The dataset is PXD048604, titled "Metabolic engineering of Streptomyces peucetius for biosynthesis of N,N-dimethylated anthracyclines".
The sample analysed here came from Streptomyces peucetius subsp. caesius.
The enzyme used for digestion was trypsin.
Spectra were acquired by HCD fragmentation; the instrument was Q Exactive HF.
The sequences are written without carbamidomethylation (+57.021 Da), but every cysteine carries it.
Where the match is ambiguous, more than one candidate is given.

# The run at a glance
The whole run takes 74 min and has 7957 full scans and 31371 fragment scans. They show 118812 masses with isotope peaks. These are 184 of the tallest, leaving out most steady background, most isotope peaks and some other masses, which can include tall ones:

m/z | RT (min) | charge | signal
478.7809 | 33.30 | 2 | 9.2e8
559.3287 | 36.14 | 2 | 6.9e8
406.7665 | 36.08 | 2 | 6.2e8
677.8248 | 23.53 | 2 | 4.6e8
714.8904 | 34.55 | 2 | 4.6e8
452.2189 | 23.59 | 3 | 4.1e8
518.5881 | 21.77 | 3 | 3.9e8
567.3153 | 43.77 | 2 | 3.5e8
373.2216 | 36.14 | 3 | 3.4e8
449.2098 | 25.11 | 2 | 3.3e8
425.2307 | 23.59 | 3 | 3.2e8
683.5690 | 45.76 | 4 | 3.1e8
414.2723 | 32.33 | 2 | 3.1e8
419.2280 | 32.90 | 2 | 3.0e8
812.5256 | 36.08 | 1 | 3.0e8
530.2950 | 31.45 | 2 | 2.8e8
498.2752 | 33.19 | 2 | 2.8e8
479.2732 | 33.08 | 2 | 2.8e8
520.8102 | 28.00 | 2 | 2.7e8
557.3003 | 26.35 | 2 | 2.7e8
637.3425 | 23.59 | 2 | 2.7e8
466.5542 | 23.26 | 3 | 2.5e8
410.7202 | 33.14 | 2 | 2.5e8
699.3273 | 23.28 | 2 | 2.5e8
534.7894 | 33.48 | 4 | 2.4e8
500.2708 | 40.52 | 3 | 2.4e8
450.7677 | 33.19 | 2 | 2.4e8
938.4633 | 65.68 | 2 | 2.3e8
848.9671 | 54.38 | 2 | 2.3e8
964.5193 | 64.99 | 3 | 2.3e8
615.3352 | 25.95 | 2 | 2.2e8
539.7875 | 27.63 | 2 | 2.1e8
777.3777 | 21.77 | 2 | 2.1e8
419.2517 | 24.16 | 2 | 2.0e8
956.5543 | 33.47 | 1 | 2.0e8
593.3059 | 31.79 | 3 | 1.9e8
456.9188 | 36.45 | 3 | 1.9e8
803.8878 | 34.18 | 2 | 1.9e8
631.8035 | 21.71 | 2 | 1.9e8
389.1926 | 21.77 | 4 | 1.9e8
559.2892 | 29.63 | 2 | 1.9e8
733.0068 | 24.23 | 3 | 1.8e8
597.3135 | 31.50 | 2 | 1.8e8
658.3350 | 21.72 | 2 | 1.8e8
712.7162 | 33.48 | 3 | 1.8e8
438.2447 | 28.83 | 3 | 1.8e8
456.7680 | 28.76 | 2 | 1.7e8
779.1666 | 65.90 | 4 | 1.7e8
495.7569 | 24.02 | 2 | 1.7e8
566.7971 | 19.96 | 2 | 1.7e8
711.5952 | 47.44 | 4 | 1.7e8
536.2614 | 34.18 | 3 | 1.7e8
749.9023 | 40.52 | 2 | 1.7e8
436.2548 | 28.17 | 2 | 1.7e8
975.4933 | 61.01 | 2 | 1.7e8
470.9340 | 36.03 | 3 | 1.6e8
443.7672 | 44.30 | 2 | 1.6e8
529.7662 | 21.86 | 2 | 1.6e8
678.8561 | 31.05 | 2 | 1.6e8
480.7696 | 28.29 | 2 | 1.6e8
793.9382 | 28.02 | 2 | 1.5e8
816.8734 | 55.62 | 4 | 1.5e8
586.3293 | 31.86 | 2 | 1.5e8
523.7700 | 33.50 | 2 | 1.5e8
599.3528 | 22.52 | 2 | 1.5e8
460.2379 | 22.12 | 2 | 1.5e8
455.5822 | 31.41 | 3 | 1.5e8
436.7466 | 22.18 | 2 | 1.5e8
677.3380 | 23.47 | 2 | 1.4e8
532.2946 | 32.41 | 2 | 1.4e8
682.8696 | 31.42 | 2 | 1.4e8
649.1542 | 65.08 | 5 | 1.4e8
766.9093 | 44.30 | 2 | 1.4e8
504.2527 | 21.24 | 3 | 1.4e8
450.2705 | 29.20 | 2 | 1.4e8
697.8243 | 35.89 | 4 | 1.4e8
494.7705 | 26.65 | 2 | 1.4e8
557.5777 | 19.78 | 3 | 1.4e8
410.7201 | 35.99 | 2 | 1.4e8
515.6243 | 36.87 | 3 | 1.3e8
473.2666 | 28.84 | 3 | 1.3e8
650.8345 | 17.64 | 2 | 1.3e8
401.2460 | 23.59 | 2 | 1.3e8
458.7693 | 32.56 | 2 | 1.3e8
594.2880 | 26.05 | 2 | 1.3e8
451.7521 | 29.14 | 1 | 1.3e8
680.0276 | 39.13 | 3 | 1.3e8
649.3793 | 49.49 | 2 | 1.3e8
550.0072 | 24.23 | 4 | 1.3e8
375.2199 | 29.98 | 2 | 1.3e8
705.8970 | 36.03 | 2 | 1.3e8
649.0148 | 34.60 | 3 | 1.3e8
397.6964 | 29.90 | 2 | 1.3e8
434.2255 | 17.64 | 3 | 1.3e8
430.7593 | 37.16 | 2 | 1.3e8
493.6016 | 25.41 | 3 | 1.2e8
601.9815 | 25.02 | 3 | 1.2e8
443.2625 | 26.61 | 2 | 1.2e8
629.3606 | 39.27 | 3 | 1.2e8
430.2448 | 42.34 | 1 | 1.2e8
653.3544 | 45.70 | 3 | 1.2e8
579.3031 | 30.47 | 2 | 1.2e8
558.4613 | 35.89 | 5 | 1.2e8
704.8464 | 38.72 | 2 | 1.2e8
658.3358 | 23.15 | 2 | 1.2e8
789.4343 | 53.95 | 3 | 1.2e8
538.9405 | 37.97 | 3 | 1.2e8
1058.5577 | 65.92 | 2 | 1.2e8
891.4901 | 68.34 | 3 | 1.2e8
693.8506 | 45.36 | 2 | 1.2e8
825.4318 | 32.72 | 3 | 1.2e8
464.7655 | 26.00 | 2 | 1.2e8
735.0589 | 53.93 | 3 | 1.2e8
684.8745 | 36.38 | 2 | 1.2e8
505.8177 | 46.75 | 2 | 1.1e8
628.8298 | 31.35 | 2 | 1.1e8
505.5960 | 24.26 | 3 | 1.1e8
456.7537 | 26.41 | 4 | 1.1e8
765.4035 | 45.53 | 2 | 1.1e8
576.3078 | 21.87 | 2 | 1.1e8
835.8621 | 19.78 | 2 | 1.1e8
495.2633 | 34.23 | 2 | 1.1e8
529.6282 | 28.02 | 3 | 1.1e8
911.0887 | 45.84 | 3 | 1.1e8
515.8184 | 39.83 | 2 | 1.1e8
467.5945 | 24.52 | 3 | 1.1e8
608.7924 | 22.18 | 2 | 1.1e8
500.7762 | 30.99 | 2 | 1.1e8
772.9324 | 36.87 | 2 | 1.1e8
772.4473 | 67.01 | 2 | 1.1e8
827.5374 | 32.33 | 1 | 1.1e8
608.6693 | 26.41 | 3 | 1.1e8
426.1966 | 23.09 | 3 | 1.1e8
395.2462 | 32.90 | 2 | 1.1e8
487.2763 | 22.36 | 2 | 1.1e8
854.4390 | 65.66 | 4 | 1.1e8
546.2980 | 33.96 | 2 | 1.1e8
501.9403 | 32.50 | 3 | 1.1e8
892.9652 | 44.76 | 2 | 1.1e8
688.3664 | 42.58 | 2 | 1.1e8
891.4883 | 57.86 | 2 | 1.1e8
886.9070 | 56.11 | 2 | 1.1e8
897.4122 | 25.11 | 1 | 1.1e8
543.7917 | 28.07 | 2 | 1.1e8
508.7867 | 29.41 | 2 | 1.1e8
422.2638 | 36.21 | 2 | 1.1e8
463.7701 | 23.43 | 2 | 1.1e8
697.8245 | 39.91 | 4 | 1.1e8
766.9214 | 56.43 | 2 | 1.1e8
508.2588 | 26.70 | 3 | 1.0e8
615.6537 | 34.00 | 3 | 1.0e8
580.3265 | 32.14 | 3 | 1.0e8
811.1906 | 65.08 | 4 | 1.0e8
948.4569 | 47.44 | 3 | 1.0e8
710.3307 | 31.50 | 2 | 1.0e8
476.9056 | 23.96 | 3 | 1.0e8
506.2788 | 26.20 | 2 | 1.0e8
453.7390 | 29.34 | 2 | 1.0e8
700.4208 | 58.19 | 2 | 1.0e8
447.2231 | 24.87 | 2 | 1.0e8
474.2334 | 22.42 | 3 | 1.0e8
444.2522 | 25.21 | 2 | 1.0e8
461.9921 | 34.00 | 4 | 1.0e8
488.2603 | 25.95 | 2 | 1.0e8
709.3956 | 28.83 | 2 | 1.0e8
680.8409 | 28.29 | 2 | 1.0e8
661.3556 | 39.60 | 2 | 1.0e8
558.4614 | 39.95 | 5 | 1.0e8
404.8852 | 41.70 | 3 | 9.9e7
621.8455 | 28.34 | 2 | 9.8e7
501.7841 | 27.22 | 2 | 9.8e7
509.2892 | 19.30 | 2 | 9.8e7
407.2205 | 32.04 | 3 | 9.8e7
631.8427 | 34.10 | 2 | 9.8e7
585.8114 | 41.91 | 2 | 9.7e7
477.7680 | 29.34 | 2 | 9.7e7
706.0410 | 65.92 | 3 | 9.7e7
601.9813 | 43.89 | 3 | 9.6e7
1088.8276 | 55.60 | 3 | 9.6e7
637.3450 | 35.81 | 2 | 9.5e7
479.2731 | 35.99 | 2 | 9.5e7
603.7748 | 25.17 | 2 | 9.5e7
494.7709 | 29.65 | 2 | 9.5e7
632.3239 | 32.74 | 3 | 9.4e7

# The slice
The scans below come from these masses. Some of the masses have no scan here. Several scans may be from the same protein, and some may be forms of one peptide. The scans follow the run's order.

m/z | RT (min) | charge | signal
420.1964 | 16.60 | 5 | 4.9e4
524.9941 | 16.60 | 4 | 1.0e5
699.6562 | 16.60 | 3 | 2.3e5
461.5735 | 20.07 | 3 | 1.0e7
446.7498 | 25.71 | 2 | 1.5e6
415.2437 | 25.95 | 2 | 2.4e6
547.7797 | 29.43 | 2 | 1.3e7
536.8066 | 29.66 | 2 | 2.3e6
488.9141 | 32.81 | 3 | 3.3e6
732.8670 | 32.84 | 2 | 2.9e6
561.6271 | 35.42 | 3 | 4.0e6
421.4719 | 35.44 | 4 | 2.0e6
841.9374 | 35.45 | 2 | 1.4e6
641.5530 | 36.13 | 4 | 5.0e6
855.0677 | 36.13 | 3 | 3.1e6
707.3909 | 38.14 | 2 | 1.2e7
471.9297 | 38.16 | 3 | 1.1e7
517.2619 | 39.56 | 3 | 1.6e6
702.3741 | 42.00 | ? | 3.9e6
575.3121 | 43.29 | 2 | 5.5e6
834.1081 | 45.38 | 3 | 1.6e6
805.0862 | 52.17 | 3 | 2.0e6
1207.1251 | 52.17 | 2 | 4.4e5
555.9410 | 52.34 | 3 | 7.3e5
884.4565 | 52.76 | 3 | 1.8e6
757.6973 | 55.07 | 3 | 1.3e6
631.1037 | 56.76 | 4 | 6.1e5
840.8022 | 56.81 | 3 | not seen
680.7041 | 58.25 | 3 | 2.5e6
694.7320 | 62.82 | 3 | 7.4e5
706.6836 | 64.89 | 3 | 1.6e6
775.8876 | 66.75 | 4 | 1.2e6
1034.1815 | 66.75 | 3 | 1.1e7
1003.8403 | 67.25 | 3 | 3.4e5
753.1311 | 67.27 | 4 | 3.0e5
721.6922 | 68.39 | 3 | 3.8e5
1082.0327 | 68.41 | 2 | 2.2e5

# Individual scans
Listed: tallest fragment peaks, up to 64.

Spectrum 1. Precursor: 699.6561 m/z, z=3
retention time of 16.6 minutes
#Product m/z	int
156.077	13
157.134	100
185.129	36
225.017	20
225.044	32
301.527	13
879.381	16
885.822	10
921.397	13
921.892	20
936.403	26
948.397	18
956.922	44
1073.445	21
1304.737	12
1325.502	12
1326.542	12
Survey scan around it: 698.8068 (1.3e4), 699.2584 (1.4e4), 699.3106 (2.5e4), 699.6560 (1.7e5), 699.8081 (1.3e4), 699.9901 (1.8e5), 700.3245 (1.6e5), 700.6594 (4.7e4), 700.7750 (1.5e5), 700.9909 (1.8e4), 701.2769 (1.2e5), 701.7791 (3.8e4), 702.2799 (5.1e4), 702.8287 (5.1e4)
Peak labels:
y1 156.077
y7 879.381
y8 936.403
y9 1073.445
y16^2+ 921.397
y17^2+ 956.922
b2 185.129
y17-17^2+ 948.397
a2 157.134
y16^2+ isotope 921.892
Possible peptides:
#1 AIASTNTIHDHGHERGDEH (0.90)

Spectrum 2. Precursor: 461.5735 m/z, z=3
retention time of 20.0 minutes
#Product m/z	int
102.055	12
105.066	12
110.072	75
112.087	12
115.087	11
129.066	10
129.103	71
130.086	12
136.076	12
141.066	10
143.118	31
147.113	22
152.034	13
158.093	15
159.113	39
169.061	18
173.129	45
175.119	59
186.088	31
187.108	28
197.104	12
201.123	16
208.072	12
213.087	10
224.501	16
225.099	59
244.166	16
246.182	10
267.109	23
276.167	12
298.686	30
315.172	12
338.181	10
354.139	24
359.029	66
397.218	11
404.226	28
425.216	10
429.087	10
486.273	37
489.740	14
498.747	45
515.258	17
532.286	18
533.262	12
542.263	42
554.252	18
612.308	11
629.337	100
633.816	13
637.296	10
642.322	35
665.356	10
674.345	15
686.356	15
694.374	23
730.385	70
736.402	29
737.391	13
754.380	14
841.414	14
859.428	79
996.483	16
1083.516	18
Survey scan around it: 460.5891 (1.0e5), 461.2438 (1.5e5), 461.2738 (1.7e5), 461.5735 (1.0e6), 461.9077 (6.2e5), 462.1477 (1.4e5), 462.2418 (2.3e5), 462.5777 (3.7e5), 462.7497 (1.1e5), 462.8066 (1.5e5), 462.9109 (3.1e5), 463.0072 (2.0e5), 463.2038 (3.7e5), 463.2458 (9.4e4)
Peak labels:
y1 175.119
y4 404.226
y6 629.337
y6^2+ 315.172
b3 354.139
b5 554.252
b7 754.380
y1-17 158.093
y6-17 612.308
a2 225.099
immonium H 110.072
immonium R-17 112.087
Possible peptides:
#1 HDTVTLSQPATGR (0.25)
#2 HDTVTLSPQATGR (0.15)

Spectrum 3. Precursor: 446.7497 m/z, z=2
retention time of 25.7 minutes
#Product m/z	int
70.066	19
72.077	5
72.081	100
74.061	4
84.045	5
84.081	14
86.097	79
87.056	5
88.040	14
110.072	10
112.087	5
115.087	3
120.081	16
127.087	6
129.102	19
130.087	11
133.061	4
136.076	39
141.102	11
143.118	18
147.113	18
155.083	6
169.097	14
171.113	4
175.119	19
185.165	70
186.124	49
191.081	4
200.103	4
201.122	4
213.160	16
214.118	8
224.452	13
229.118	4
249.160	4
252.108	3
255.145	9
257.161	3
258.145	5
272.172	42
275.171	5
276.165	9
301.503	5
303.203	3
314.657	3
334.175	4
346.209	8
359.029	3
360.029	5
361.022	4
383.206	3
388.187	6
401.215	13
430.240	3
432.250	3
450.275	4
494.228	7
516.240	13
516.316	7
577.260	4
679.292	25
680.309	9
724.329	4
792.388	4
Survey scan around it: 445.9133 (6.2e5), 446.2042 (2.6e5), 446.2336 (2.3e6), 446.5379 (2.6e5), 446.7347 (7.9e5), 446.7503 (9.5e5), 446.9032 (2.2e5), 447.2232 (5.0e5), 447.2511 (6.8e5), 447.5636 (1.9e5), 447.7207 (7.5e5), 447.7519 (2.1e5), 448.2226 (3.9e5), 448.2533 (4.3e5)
Peak labels:
y1 147.113
y2 275.171
y3 346.209
y5 516.316
b2 214.118
y1-18 129.102
y1-17 130.087
y2-18 257.161
y2-17 258.145
a1 87.056
a2 186.124
YGI internal 334.175
immonium V 72.081
immonium Q-17 84.045
immonium K-17 84.081
immonium L/I 86.097
immonium Y 136.076
Possible peptides:
#1 NVYGIAQK (0.75)

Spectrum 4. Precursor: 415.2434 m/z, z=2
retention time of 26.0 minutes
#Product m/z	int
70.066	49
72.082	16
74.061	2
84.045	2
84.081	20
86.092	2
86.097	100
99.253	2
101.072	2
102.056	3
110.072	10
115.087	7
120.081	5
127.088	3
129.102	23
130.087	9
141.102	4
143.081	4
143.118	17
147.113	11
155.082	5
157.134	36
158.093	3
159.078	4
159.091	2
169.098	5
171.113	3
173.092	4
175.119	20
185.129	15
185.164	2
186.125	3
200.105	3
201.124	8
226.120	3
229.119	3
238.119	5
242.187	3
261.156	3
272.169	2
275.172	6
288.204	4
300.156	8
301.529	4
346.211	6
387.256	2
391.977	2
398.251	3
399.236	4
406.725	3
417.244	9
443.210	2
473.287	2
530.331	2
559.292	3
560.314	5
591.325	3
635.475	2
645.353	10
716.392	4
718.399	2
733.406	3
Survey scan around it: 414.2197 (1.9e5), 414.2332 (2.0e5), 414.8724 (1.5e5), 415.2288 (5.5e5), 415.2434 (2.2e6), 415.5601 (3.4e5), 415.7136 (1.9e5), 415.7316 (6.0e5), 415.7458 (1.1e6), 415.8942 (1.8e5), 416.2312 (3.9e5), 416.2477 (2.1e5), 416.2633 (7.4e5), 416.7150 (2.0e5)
Peak labels:
y1 147.113
y3 275.172
y4 346.211
y5 417.244
y6 530.331
y7 645.353
y8 716.392
b2 185.129
b3 300.156
y1-18 129.102
y1-17 130.087
y2-17 201.124
a2 157.134
precursor-17^2+ 406.725
AA-28 internal 115.087
AA internal 143.081
AAG internal 200.105
DL internal 229.119
immonium K-17 84.081
immonium L/I 86.097
Possible peptides:
#1 LADLAAGAK (0.99)

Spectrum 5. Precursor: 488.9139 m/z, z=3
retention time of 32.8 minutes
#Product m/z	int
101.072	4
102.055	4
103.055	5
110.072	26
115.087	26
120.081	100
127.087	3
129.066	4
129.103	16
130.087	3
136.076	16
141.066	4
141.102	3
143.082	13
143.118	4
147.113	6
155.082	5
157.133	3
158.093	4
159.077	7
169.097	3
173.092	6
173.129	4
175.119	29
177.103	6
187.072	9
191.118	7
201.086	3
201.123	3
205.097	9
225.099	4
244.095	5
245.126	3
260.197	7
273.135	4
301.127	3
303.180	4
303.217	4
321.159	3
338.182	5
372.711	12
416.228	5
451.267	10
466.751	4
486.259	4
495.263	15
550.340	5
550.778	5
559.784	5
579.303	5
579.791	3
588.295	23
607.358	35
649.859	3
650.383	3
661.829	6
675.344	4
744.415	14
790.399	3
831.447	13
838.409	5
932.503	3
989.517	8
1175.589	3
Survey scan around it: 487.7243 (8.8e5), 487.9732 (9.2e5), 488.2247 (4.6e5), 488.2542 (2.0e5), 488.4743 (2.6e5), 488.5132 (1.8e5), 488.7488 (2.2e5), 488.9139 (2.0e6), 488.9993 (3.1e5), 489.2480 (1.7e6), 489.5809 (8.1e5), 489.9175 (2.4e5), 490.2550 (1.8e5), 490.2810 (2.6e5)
Peak labels:
y1 175.119
y2 338.182
y3 451.267
y4 550.340
y5 607.358
y6 744.415
y6^2+ 372.711
y7 831.447
y7^2+ 416.228
y8 932.503
y8^2+ 466.751
y9 989.517
y9^2+ 495.263
y10^2+ 559.784
y11 1175.589
y11^2+ 588.295
y12^2+ 661.829
b2 143.082
y1-17 158.093
y2-17 321.159
y9-18^2+ 486.259
y10-18^2+ 550.778
a2 115.087
GT-18 internal 141.066
GT internal 159.077
FG-28 internal 177.103
GE internal 187.072
FG internal 205.097
SH internal 225.099
GEG internal 244.095
immonium E 102.055
immonium H 110.072
immonium F 120.081
immonium Y 136.076
Possible peptides:
#1 AAFGEGTSHGVLYR (0.99)

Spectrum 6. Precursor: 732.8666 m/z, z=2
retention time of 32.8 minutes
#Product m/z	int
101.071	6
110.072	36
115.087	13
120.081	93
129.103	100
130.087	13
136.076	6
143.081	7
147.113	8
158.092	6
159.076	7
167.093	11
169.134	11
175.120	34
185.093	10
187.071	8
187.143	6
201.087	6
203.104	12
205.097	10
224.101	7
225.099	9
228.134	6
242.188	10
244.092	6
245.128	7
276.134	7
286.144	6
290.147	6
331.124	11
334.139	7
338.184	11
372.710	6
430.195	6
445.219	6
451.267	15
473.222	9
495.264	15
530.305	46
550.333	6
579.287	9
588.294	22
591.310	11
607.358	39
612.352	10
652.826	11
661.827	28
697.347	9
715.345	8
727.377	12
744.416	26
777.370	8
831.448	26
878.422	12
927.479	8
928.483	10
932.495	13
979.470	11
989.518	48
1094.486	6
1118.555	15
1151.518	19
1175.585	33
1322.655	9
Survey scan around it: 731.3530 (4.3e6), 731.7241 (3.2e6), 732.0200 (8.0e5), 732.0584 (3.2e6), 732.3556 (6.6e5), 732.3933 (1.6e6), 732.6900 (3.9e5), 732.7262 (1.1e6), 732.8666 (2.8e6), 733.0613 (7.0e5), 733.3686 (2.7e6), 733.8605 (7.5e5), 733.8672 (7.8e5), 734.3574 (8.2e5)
The same neutral mass as scan 5, at another charge and at about the same time. Shared peaks include that scan's y6, y7, y8, y9, y9^2+, y11, y11^2+ and y12^2+.
Peak labels:
y1 175.120
y2 338.184
y3 451.267
y4 550.333
y5 607.358
y6 744.416
y7 831.448
y8 932.495
y9 989.518
y9^2+ 495.264
y10 1118.555
y11 1175.585
y11^2+ 588.294
y12 1322.655
y12^2+ 661.827
y13^2+ 697.347
b2 143.081
b3 290.147
y1-17 158.092
y6-17 727.377
y11-18^2+ 579.287
y12-18^2+ 652.826
a2 115.087
GT internal 159.076
GE internal 187.071
FG internal 205.097
SH internal 225.099
GEG internal 244.092
AFG internal 276.134
FGE internal 334.139
immonium H 110.072
immonium F 120.081
immonium Y 136.076
Possible peptides:
#1 AAFGEGTSHGVLYR (0.99)

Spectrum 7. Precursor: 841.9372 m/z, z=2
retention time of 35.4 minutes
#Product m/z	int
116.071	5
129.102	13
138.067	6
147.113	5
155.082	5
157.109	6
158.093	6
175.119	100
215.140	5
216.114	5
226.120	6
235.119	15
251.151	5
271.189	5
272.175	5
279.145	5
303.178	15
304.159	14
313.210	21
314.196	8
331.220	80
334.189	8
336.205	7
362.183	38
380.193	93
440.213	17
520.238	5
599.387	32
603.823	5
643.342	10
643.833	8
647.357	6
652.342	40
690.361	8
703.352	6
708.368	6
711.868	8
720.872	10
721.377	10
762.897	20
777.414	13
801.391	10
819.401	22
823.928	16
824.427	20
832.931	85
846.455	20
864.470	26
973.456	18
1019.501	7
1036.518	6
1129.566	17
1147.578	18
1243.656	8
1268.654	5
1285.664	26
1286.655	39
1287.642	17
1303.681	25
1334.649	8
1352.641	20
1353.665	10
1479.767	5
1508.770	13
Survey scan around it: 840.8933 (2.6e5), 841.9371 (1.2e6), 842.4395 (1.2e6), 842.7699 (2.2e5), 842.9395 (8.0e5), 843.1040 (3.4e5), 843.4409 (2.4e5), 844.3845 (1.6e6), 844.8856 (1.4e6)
Peak labels:
y1 175.119
y2 331.220
y7 864.470
y9 1036.518
y12 1303.681
y12^2+ 652.342
y13^2+ 720.872
y14^2+ 777.414
b3 380.193
b6 647.357
b8 819.401
b13 1352.641
y1-18 157.109
y1-17 158.093
y2-18 313.210
y2-17 314.196
y7-18 846.455
y9-17 1019.501
y12-18 1285.664
y12-17 1286.655
y12-18^2+ 643.342
y12-17^2+ 643.833
y13-18^2+ 711.868
b3-18 362.183
b8-18 801.391
b13-18 1334.649
a2 215.140
precursor-18^2+ 832.931
PG internal 155.082
HP internal 235.119
LH internal 251.151
PGIGD internal 440.213
y13^2+ isotope 721.377
Possible peptides:
#1 ELHPGIGDYALADRR (0.99)

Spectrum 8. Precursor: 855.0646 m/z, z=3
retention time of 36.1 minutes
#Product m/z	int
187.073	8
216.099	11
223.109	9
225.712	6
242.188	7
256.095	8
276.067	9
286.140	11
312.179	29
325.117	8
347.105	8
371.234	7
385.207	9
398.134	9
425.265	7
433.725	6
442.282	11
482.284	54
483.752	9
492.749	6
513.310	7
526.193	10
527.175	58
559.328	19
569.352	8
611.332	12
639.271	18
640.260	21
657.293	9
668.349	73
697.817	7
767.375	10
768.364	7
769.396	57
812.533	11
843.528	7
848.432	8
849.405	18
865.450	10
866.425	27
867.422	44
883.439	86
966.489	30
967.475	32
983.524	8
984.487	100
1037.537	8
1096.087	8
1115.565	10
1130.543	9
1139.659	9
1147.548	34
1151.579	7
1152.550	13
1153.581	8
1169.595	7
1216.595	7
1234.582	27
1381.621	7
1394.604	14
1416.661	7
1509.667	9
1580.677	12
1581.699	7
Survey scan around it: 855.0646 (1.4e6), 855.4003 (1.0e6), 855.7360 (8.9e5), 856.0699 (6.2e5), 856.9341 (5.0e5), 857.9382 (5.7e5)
Peak labels:
y2 312.179
y3 425.265
y4 482.284
y5 611.332
y6 668.349
y7 769.396
y7^2+ 385.207
y8 883.439
y9 984.487
y9^2+ 492.749
y10 1147.548
y11 1234.582
y12 1394.604
y12^2+ 697.817
y13 1509.667
y14 1580.677
b6 657.293
b9 983.524
b11 1169.595
b13 1416.661
y9-17 967.475
y10-17 1130.543
y11-18 1216.595
b4-17 398.134
b5-18 526.193
b5-17 527.175
b6-18 639.271
b6-17 640.260
b7-18 767.375
b7-17 768.364
b8-18 866.425
b8-17 867.422
b8-18^2+ 433.725
b9-17 966.489
b9-17^2+ 483.752
b10-17 1037.537
b11-18 1151.579
b11-17 1152.550
precursor-17^3+ 849.405
AD internal 187.073
TN internal 216.099
LK internal 242.188
DC internal 276.067
VAD internal 286.140
ADC internal 347.105
Possible peptides:
#1 QGDNELKVVADCSYTNTGEGLHR (0.90)

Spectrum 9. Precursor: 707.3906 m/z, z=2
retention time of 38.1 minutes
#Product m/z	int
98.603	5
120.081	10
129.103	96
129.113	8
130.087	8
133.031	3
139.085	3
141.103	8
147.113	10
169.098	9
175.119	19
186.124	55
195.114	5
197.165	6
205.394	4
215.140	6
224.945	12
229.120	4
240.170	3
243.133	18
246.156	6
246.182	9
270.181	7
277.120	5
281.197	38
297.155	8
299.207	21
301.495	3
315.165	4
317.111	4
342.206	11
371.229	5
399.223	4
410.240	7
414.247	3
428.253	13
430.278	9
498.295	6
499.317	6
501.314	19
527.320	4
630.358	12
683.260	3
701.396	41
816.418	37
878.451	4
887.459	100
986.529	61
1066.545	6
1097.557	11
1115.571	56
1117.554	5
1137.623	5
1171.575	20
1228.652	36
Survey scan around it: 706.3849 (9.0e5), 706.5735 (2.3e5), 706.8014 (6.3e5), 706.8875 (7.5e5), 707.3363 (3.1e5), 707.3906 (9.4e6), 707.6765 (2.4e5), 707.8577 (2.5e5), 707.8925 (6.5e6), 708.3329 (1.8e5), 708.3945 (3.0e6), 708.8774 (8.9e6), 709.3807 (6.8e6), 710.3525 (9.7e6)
Peak labels:
y1 175.119
y2 246.156
y4 430.278
y5 501.314
y6 630.358
y7 701.396
y8 816.418
y9 887.459
y10 986.529
y11 1115.571
y12 1228.652
b2 186.124
b3 299.207
b4 428.253
b5 527.320
y11-18 1097.557
b2-17 169.098
b3-18 281.197
b4-18 410.240
LE-28 internal 215.140
EV internal 229.120
LE internal 243.133
KLE internal 371.229
immonium R 129.113
Possible peptides:
#1 GKLEVADAEAALAR (0.99)

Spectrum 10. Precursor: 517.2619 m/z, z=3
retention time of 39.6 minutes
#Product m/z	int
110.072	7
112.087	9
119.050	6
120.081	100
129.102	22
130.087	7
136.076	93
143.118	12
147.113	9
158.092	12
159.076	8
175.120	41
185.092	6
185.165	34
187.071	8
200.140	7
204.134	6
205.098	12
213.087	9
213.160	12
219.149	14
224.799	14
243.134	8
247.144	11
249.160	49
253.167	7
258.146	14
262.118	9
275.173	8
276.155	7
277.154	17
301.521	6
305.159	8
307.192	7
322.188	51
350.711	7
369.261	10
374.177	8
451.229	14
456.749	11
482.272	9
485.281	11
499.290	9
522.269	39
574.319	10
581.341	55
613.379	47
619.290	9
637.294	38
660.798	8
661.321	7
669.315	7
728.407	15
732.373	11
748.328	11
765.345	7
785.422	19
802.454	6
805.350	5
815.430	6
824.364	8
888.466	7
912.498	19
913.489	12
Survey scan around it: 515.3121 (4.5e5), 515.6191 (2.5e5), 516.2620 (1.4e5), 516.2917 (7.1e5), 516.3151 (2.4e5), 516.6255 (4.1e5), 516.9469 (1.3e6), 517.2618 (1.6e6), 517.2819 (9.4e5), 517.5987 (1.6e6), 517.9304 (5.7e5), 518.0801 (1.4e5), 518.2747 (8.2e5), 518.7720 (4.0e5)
Peak labels:
y1 175.120
y2 322.188
y3 451.229
y4 522.269
y5 637.294
y6 765.345
y11^2+ 669.315
b2 213.160
b3 369.261
b5 581.341
b6 728.407
b7 785.422
b8 913.489
y1-17 158.092
y2-17 305.159
y5-18 619.290
y6-17 748.328
y6-18^2+ 374.177
y7-17 805.350
y11-17^2+ 660.798
a2 185.165
DA-28 internal 159.076
PD-28 internal 185.092
DA internal 187.071
FG internal 205.098
PD internal 213.087
IRPD internal 482.272
immonium R-17 112.087
immonium F 120.081
Possible peptides:
#1 VIRPDFGQDAEFR (0.90)

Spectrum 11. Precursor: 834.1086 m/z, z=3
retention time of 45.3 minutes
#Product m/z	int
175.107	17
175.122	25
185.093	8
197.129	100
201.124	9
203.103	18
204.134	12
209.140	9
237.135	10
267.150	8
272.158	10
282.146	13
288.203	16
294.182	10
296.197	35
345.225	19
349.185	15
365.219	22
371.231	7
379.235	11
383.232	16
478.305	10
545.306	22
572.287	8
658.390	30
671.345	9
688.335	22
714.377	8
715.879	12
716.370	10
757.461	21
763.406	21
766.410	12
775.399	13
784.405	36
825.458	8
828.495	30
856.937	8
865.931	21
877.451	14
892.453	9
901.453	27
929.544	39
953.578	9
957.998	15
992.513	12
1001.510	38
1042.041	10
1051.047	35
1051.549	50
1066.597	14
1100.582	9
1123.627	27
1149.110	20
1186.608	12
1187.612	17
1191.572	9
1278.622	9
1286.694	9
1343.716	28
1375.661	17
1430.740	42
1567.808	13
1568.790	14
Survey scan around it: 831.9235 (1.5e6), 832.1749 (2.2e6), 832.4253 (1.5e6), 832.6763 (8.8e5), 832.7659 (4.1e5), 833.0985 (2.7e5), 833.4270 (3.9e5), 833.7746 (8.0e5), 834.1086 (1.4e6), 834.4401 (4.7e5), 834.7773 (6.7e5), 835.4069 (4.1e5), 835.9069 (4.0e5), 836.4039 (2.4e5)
Peak labels:
y1 175.122
y3 345.225
y5 545.306
y6 658.390
y7 757.461
y7^2+ 379.235
y8 828.495
y9 929.544
y10 1066.597
y11 1123.627
y12 1286.694
y13 1343.716
y14 1430.740
y14^2+ 715.879
y15 1567.808
y15^2+ 784.405
y16^2+ 865.931
y17^2+ 901.453
y18^2+ 957.998
y19^2+ 1001.510
y20^2+ 1051.047
y21^2+ 1100.582
y22^2+ 1149.110
y22^3+ 766.410
b2 203.103
y15-18^2+ 775.399
y16-18^2+ 856.937
y17-18^2+ 892.453
y19-18^2+ 992.513
y20-18^2+ 1042.041
b2-18 185.093
b3-18 282.146
b10-18 1051.549
a2 175.107
a3 272.158
PV internal 197.129
SI internal 201.124
PVV internal 296.197
VSIA internal 371.231
PVVS internal 383.232
Possible peptides:
#1 TTPVVSIAYHSGYGHTAVIAEAVR with an M+1 precursor (0.99)

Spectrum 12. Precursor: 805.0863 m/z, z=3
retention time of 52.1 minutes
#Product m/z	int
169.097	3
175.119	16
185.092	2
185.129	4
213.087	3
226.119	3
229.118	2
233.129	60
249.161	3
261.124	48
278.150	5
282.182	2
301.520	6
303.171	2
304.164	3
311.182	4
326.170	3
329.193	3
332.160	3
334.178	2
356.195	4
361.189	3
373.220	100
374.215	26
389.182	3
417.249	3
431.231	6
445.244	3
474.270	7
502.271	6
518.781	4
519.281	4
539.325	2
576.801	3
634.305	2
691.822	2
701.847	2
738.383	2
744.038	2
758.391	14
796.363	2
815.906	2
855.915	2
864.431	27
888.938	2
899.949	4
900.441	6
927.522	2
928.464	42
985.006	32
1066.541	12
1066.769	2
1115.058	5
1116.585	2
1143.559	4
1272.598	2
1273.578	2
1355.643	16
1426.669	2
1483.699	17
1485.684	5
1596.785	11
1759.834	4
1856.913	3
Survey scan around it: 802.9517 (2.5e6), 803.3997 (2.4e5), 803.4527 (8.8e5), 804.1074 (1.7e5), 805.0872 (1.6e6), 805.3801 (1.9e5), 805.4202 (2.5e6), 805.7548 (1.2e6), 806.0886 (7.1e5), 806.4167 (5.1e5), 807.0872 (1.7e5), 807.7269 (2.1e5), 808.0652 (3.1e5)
Peak labels:
y1 175.119
y3 373.220
y12^2+ 701.847
y13^2+ 758.391
y14^2+ 815.906
y15^2+ 864.431
y16^2+ 899.949
y17^2+ 928.464
y18^2+ 985.006
y19^2+ 1066.541
y20^2+ 1115.058
b2 185.129
b3 282.182
b4 445.244
y3-17 356.195
y15-17^2+ 855.915
a4 417.249
AP internal 169.097
PD-28 internal 185.092
PD internal 213.087
GAP internal 226.119
DL internal 229.118
PY-28 internal 233.129
PY internal 261.124
PDL internal 326.170
APY internal 332.160
YLG internal 334.178
PYLG internal 431.231
Possible peptides:
#1 LAPYLGAPDLLTAEQRESDPTR (0.99)

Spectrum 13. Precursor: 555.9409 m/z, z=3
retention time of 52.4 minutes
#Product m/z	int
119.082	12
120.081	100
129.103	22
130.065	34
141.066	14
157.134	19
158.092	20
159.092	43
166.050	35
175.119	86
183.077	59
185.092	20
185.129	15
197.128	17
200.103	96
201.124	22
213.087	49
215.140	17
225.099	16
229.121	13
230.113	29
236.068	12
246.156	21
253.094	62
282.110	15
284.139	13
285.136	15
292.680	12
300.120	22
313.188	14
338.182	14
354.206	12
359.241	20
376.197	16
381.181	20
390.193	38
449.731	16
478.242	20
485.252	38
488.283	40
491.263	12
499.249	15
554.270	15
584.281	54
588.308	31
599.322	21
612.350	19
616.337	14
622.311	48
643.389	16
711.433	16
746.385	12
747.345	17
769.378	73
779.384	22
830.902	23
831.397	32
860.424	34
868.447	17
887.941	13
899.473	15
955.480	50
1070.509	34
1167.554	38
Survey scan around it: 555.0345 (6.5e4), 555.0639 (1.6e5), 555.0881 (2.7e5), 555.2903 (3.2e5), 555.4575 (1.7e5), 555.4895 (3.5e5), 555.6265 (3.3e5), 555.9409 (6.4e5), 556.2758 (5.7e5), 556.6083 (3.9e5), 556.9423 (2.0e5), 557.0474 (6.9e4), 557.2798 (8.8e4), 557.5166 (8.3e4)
Peak labels:
y1 175.119
y2 338.182
y3 485.252
y4 622.311
y5 769.378
y6 868.447
y7 955.480
y7^2+ 478.242
y8 1070.509
y9 1167.554
y9^2+ 584.281
b2 200.103
b3 313.188
b5 499.249
y1-17 158.092
b2-17 183.077
LA-28 internal 157.134
DP-28 internal 185.092
LA internal 185.129
DP internal 213.087
PDS-18 internal 282.110
FH internal 285.136
PDS internal 300.120
immonium F 120.081
Possible peptides:
#1 AQLADPDSVFHFYR (0.99)

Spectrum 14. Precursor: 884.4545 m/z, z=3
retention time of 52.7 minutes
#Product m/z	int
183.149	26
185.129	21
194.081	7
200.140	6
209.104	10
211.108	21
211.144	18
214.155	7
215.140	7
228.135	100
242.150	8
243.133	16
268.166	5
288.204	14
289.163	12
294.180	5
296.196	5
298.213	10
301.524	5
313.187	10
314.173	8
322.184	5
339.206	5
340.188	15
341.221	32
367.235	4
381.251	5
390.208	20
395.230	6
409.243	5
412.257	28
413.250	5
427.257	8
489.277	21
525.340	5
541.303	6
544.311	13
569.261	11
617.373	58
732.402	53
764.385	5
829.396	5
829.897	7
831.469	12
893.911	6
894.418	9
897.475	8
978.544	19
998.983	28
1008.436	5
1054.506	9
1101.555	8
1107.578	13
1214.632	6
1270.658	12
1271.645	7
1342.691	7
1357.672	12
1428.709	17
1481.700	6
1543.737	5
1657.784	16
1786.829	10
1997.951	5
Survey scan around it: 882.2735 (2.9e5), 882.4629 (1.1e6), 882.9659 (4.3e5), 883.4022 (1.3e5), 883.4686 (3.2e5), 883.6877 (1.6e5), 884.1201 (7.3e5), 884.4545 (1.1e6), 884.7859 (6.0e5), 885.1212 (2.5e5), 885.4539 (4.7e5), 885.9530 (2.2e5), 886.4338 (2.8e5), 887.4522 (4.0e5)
Peak labels: nothing assigned
Possible peptides: not identified

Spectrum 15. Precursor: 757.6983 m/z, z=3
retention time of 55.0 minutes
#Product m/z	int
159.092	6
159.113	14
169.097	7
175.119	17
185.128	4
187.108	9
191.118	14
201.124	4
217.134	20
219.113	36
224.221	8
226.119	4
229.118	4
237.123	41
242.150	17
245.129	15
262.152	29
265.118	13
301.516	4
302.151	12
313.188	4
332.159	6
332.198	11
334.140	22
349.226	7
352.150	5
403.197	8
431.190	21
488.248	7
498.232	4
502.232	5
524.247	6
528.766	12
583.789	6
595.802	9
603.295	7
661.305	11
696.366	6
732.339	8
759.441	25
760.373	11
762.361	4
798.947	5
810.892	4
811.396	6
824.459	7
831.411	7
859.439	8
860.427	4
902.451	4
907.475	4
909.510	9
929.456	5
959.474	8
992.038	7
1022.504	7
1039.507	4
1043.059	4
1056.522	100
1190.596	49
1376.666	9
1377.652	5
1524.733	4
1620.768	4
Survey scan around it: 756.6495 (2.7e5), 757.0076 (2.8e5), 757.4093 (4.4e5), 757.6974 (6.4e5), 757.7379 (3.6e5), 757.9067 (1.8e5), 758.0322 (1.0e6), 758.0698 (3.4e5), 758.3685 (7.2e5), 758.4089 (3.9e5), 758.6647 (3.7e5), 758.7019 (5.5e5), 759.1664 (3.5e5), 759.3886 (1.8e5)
Peak labels:
y1 175.119
y2 262.152
y4 524.247
y5 661.305
y6 760.373
y7 859.439
y8 1022.504
y10 1190.596
y10^2+ 595.802
y12 1376.666
y13^2+ 762.361
y14 1620.768
y14^2+ 810.892
b2 265.118
b3 352.150
b3-18 334.140
a2 237.123
PFG internal 302.151
PAY internal 332.159
PFGE internal 431.190
y14^2+ isotope 811.396
Possible peptides:
#1 TYSVEAPFGEPAYVVHFDSR (0.99)

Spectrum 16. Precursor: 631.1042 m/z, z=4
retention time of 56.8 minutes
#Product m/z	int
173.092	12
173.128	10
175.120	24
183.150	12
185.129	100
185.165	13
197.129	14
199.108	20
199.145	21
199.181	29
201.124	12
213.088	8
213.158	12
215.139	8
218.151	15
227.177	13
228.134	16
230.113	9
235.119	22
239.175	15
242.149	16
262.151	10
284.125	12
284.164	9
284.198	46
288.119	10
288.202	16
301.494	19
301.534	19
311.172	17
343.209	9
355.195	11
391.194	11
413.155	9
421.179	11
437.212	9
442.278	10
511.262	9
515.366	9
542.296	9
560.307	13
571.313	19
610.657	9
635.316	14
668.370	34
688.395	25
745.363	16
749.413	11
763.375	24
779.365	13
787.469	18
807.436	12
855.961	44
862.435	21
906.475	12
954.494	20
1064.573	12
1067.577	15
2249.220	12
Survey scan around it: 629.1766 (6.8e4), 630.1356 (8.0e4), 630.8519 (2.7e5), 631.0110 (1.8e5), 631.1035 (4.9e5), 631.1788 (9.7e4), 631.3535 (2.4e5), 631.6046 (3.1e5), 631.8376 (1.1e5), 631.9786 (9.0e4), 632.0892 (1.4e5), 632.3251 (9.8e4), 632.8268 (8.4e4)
Peak labels:
y2 218.151
y5 560.307
y6 688.395
y7 787.469
y9 1064.573
y14^2+ 807.436
y15^2+ 855.961
y16^2+ 906.475
b2 185.129
b3 284.198
y2-17 201.124
y5-18 542.296
AAS internal 230.113
VAA internal 242.149
LNY internal 391.194
HADI internal 437.212
Possible peptides:
#1 ALVVAASPTPHADILNYVKDNLAK with an M+1 precursor (0.90)

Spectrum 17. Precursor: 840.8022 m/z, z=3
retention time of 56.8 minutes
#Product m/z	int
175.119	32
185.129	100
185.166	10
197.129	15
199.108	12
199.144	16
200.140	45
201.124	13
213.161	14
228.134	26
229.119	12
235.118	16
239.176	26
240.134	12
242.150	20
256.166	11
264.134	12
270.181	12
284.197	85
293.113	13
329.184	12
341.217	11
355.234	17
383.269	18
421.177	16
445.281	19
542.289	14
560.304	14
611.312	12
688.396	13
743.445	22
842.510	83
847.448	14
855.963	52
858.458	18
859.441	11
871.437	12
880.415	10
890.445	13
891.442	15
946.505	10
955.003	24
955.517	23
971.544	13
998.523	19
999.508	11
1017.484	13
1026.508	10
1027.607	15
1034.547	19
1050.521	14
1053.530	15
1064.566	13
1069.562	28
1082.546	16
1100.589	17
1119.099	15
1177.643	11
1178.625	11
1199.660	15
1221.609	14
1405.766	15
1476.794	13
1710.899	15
Peak labels:
y4 445.281
y5 560.304
y6 688.396
y9 1064.566
y10 1177.643
y12 1405.766
y13 1476.794
y15 1710.899
y15^2+ 855.963
y17^2+ 955.003
y18^2+ 998.523
y20^2+ 1069.562
y21^2+ 1119.099
b2 185.129
b3 284.197
b4 383.269
y2-18 200.140
y2-17 201.124
y5-18 542.289
y15-17^2+ 847.448
y17-17^2+ 946.505
b17-18^2+ 858.458
b23-18^2+ 1178.625
LV-28 internal 185.166
PT internal 199.108
VV internal 199.144
LV internal 213.161
LN internal 228.134
DI internal 229.119
PH internal 235.118
VAA internal 242.150
VVA internal 270.181
ILN internal 341.217
Possible peptides:
#1 ALVVAASPTPHADILNYVKDNLAK (0.99)

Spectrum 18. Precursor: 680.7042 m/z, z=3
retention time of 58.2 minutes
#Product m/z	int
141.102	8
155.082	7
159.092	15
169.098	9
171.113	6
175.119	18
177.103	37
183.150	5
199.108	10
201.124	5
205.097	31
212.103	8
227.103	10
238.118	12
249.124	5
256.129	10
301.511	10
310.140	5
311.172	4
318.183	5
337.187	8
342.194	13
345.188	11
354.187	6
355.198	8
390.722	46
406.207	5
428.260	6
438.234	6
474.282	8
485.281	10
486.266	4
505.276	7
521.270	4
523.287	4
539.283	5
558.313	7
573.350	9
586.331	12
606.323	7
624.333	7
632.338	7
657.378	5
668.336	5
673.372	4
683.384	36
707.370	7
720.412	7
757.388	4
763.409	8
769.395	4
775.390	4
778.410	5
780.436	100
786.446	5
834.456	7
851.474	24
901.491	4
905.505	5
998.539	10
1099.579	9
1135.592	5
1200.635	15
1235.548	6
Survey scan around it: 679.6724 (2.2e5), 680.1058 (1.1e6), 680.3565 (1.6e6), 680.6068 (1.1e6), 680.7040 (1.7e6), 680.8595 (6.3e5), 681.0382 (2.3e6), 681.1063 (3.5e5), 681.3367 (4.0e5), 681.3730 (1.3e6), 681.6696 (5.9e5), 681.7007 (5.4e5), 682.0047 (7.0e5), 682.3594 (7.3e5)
Peak labels: nothing assigned
Possible peptides: unassigned

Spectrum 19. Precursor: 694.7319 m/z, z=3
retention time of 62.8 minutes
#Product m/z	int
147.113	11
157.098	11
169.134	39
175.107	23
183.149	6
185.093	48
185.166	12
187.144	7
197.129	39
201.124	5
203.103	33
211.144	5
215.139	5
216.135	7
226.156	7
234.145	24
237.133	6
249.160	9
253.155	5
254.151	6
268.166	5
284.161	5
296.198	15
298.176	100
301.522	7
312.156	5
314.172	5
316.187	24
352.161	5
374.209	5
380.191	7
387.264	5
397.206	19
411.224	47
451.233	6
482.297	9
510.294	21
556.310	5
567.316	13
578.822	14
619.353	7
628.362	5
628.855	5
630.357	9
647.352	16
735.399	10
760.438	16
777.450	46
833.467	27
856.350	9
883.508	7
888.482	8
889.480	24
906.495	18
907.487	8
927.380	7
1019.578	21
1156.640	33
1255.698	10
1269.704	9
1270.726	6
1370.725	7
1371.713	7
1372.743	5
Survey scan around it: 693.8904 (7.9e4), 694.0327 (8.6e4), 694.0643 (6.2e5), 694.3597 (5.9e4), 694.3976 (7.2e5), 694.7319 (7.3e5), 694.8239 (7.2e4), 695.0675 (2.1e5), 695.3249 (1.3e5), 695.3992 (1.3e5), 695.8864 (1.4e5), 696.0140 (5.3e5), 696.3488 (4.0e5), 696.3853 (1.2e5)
Peak labels:
y1 147.113
y2 234.145
y3 397.206
y4 510.294
y5 567.316
y5^2+ 284.161
y7 777.450
y8 906.495
y9 1019.578
y10 1156.640
y10^2+ 578.822
y11 1255.698
y11^2+ 628.362
y12 1370.725
y13^2+ 735.399
y15^2+ 833.467
b2 203.103
b3 316.187
y2-18 216.135
y8-18 888.482
y11-18^2+ 619.353
b2-18 185.093
b3-18 298.176
a2 175.107
VP-28 internal 169.134
PL-28 internal 183.149
TI-28 internal 187.144
VP internal 197.129
PL internal 211.144
TI internal 215.139
VH internal 237.133
PLG internal 268.166
VPV internal 296.198
VVD internal 314.172
DVH internal 352.161
HLE internal 380.191
PVVD internal 411.224
VDVH internal 451.233
PVVDVH internal 647.352
y8-18 isotope 889.480
Possible peptides:
#1 TTIVPVVDVHLEPLGLYSK with an M+2 precursor (0.99)

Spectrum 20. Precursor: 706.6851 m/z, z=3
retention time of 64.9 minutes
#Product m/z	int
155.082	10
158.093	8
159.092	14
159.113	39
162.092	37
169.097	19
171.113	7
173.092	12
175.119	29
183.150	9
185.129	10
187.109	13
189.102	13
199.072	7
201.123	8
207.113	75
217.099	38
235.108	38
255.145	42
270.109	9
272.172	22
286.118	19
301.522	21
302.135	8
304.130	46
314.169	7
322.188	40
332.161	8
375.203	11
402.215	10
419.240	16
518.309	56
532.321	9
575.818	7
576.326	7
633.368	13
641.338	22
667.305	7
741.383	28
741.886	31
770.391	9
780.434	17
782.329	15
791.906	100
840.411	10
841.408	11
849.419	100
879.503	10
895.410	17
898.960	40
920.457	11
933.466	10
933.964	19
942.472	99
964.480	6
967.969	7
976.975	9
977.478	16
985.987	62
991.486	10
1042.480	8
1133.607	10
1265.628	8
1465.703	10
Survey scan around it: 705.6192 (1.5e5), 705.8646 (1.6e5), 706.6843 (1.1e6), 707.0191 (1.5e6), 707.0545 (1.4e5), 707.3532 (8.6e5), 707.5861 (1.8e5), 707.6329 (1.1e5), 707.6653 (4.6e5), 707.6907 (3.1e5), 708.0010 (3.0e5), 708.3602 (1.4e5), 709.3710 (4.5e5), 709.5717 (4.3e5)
Peak labels:
y1 175.119
y2 272.172
y3 419.240
y4 532.321
y5 633.368
y6 780.434
y7 879.503
y8^2+ 518.309
y9^2+ 575.818
y10^2+ 641.338
y12^2+ 741.383
y13^2+ 791.906
y14^2+ 849.419
y15^2+ 898.960
y16^2+ 942.472
y17^2+ 985.987
b2 235.108
y1-17 158.093
y2-17 255.145
y3-17 402.215
y9-17 1133.607
y14-18^2+ 840.411
y16-18^2+ 933.466
y16-17^2+ 933.964
y17-18^2+ 976.975
y17-17^2+ 977.478
b2-18 217.099
b3-18 304.130
b15-18^2+ 841.408
a2 207.113
TA-18 internal 155.082
SV-28 internal 159.113
SV-18 internal 169.097
TA internal 173.092
SV internal 187.109
SVD internal 302.135
y12^2+ isotope 741.886
Possible peptides:
#1 FSSVDTAEMDRVFTLFPR (0.99)

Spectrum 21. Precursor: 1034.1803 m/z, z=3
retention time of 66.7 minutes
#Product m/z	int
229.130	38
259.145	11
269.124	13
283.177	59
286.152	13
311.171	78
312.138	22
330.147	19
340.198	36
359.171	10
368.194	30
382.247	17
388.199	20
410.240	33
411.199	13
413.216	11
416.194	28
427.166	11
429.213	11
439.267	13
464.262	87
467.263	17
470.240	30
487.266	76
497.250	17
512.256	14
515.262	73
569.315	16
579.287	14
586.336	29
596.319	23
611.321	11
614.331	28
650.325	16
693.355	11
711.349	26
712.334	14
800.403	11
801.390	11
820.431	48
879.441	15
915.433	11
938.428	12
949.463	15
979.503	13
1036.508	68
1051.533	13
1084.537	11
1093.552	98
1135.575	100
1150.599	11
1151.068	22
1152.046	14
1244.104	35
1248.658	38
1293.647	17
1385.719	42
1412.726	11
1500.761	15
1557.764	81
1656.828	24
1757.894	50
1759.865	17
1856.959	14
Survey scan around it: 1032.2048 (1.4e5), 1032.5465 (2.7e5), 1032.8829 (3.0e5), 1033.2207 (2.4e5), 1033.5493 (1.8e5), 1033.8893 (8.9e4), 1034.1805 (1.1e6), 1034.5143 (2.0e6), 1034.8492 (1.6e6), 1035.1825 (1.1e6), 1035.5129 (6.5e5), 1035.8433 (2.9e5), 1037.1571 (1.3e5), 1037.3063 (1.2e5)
Peak labels:
y4 464.262
y5 579.287
y6 650.325
y8 820.431
y10 1036.508
y11 1135.575
y12 1248.658
y13 1385.719
y13^2+ 693.355
y14 1500.761
y15 1557.764
y16 1656.828
y17 1757.894
y17^2+ 879.441
y18 1856.959
y19^2+ 979.503
y21^2+ 1093.552
y22^2+ 1151.068
y23^2+ 1244.104
y24^2+ 1293.647
b4 359.171
b5 416.194
b6 515.262
b7 614.331
b8 800.403
b9 915.433
y2-17 229.130
y21-18^2+ 1084.537
b6-18 497.250
b7-18 596.319
a5 388.199
a6 487.266
a7 586.336
GPGG internal 269.124
PGGV internal 311.171
PMT-18 internal 312.138
PMT internal 330.147
PGGVV internal 410.240
Possible peptides:
#1 FGPGGVVWDPMTVTVGDHIVSEGLADAFAR (0.99)

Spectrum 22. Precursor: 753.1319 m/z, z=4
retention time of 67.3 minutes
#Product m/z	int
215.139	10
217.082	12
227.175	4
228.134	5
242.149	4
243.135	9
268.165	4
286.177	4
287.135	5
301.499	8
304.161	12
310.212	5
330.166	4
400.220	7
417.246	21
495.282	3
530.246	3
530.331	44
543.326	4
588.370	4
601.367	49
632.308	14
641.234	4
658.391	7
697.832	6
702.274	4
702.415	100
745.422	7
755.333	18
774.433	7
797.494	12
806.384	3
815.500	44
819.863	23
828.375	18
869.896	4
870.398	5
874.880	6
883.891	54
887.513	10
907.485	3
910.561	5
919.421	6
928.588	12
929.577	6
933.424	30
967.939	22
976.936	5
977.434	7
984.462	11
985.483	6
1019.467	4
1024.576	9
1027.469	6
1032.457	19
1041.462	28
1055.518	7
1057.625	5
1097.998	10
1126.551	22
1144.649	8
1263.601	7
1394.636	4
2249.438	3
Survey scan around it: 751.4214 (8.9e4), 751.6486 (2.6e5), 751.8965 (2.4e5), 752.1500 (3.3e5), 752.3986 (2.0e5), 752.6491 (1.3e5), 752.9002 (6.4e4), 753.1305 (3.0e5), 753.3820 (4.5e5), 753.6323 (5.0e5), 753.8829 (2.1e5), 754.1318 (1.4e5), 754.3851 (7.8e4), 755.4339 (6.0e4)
Peak labels:
y2 304.161
y3 417.246
y4 530.331
y5 601.367
y6 702.415
y7 815.500
y8 928.588
y9 1057.625
y10 1144.649
b3 228.134
b9 984.462
b10 1055.518
b11 1126.551
b12 1263.601
b12^2+ 632.308
b13 1394.636
b13^2+ 697.832
b14^2+ 755.333
b15^2+ 819.863
b16^2+ 883.891
b17^2+ 933.424
b18^2+ 976.936
b19^2+ 1041.462
b20^2+ 1097.998
y2-17 287.135
y3-17 400.220
y7-18 797.494
y8-18 910.561
b16-18^2+ 874.880
b18-18^2+ 967.939
b19-18^2+ 1032.457
LT internal 215.139
SE internal 217.082
LL internal 227.175
QL internal 242.149
LE internal 243.135
LTA-18 internal 268.165
LTA internal 286.177
SEL internal 330.166
b18^2+ isotope 977.434
Possible peptides:
#1 GAVQLERDDAAHMDEQVSELLTAILER (0.99)

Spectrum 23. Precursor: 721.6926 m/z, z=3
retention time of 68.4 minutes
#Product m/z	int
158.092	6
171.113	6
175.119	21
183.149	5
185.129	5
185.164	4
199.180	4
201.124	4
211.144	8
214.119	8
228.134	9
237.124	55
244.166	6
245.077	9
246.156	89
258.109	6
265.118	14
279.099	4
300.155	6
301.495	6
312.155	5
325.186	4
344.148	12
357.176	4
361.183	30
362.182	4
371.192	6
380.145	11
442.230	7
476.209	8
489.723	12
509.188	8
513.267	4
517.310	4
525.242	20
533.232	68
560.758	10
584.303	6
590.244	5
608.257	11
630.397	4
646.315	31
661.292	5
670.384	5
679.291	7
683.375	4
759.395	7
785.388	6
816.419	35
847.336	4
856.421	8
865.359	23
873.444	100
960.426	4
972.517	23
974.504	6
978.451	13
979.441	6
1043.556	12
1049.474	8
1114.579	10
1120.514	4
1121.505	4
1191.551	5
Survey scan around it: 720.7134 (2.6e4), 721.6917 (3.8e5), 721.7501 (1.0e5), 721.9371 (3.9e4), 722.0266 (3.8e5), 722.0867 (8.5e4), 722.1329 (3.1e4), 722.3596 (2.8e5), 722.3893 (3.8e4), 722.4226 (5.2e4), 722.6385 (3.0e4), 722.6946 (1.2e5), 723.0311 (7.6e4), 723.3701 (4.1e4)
Peak labels:
y1 175.119
y2 246.156
y3 361.183
y4 476.209
y5 533.232
y6 646.315
y7 759.395
y8 816.419
y9 873.444
y10 972.517
y11 1043.556
y12 1114.579
b2 265.118
b3 380.145
b4 509.188
b5 608.257
b6 679.291
b8 865.359
b9 978.451
b10 1049.474
b11 1120.514
b12 1191.551
y1-17 158.092
y9-17 856.421
y11-18^2+ 513.267
y13-18^2+ 584.303
b5-18 590.244
b9-18 960.426
a2 237.124
VA internal 171.113
LA internal 185.129
AAA internal 214.119
AVG internal 228.134
DE internal 245.077
AAD internal 258.109
YD internal 279.099
EVA internal 300.155
DEV internal 344.148
VAAD internal 357.176
EVAA internal 371.192
Possible peptides:
#1 TYDEVAADLAAAVGGLLGDDAR (0.99)

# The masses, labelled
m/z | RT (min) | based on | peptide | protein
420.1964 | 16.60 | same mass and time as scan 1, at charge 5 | AIASTNTIHDHGHERGDEH | -
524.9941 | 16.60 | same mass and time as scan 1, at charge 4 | AIASTNTIHDHGHERGDEH | -
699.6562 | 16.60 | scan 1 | AIASTNTIHDHGHERGDEH | -
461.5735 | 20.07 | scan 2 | HDTVTLSQPATGR (only a guess) | -
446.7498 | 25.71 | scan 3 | NVYGIAQK (uncertain) | -
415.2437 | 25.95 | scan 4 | LADLAAGAK | -
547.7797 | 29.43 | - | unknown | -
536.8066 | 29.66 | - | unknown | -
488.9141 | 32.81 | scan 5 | AAFGEGTSHGVLYR | Serine/threonine protein kinase (A0ABY6IED4)
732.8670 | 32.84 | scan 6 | AAFGEGTSHGVLYR | Serine/threonine protein kinase (A0ABY6IED4)
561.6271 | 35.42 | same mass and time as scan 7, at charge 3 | ELHPGIGDYALADRR | -
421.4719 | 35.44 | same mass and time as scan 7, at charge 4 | ELHPGIGDYALADRR | -
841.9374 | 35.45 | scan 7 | ELHPGIGDYALADRR | -
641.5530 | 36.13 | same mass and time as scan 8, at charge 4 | QGDNELKVVADCSYTNTGEGLHR | -
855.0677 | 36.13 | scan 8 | QGDNELKVVADCSYTNTGEGLHR | -
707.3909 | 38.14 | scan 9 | GKLEVADAEAALAR | -
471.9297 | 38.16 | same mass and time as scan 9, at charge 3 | GKLEVADAEAALAR | -
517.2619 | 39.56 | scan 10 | VIRPDFGQDAEFR | Serine/threonine protein kinase (A0ABY6IED4)
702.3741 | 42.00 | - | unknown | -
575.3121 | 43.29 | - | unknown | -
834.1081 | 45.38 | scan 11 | TTPVVSIAYHSGYGHTAVIAEAVR with an M+1 precursor | -
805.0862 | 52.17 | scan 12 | LAPYLGAPDLLTAEQRESDPTR | -
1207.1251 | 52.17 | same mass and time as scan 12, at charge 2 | LAPYLGAPDLLTAEQRESDPTR | -
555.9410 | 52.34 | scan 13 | AQLADPDSVFHFYR | -
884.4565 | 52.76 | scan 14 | unknown | -
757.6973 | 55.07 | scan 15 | TYSVEAPFGEPAYVVHFDSR | -
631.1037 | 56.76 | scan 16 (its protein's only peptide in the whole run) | ALVVAASPTPHADILNYVKDNLAK with an M+1 precursor | Lipoprotein (A0ABY6I2D1) (rests on one peptide)
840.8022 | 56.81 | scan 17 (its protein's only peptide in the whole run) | ALVVAASPTPHADILNYVKDNLAK | Lipoprotein (A0ABY6I2D1) (rests on one peptide)
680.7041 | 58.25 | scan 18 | unknown | -
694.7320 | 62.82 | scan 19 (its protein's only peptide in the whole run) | TTIVPVVDVHLEPLGLYSK with an M+2 precursor | Lipoprotein (A0ABY6I2D1) (rests on one peptide)
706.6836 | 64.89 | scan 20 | FSSVDTAEMDRVFTLFPR | -
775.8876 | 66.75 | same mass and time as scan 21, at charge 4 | FGPGGVVWDPMTVTVGDHIVSEGLADAFAR | -
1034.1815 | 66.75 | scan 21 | FGPGGVVWDPMTVTVGDHIVSEGLADAFAR | -
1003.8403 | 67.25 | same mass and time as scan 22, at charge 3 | GAVQLERDDAAHMDEQVSELLTAILER | -
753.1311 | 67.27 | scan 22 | GAVQLERDDAAHMDEQVSELLTAILER | -
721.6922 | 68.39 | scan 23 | TYDEVAADLAAAVGGLLGDDAR | -
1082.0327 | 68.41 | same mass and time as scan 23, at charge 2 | TYDEVAADLAAAVGGLLGDDAR | -

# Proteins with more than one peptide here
- Scans 5, 6 and 10: 2 peptides of Serine/threonine protein kinase (OGH68_30570, A0ABY6IED4). These scans cover residues 54-66 and 220-233 of its 637 residues.
- Scans 16, 17 and 19: 2 peptides of Lipoprotein (OGH68_06460, A0ABY6I2D1). These scans cover residues 45-68 and 114-132 of its 286 residues.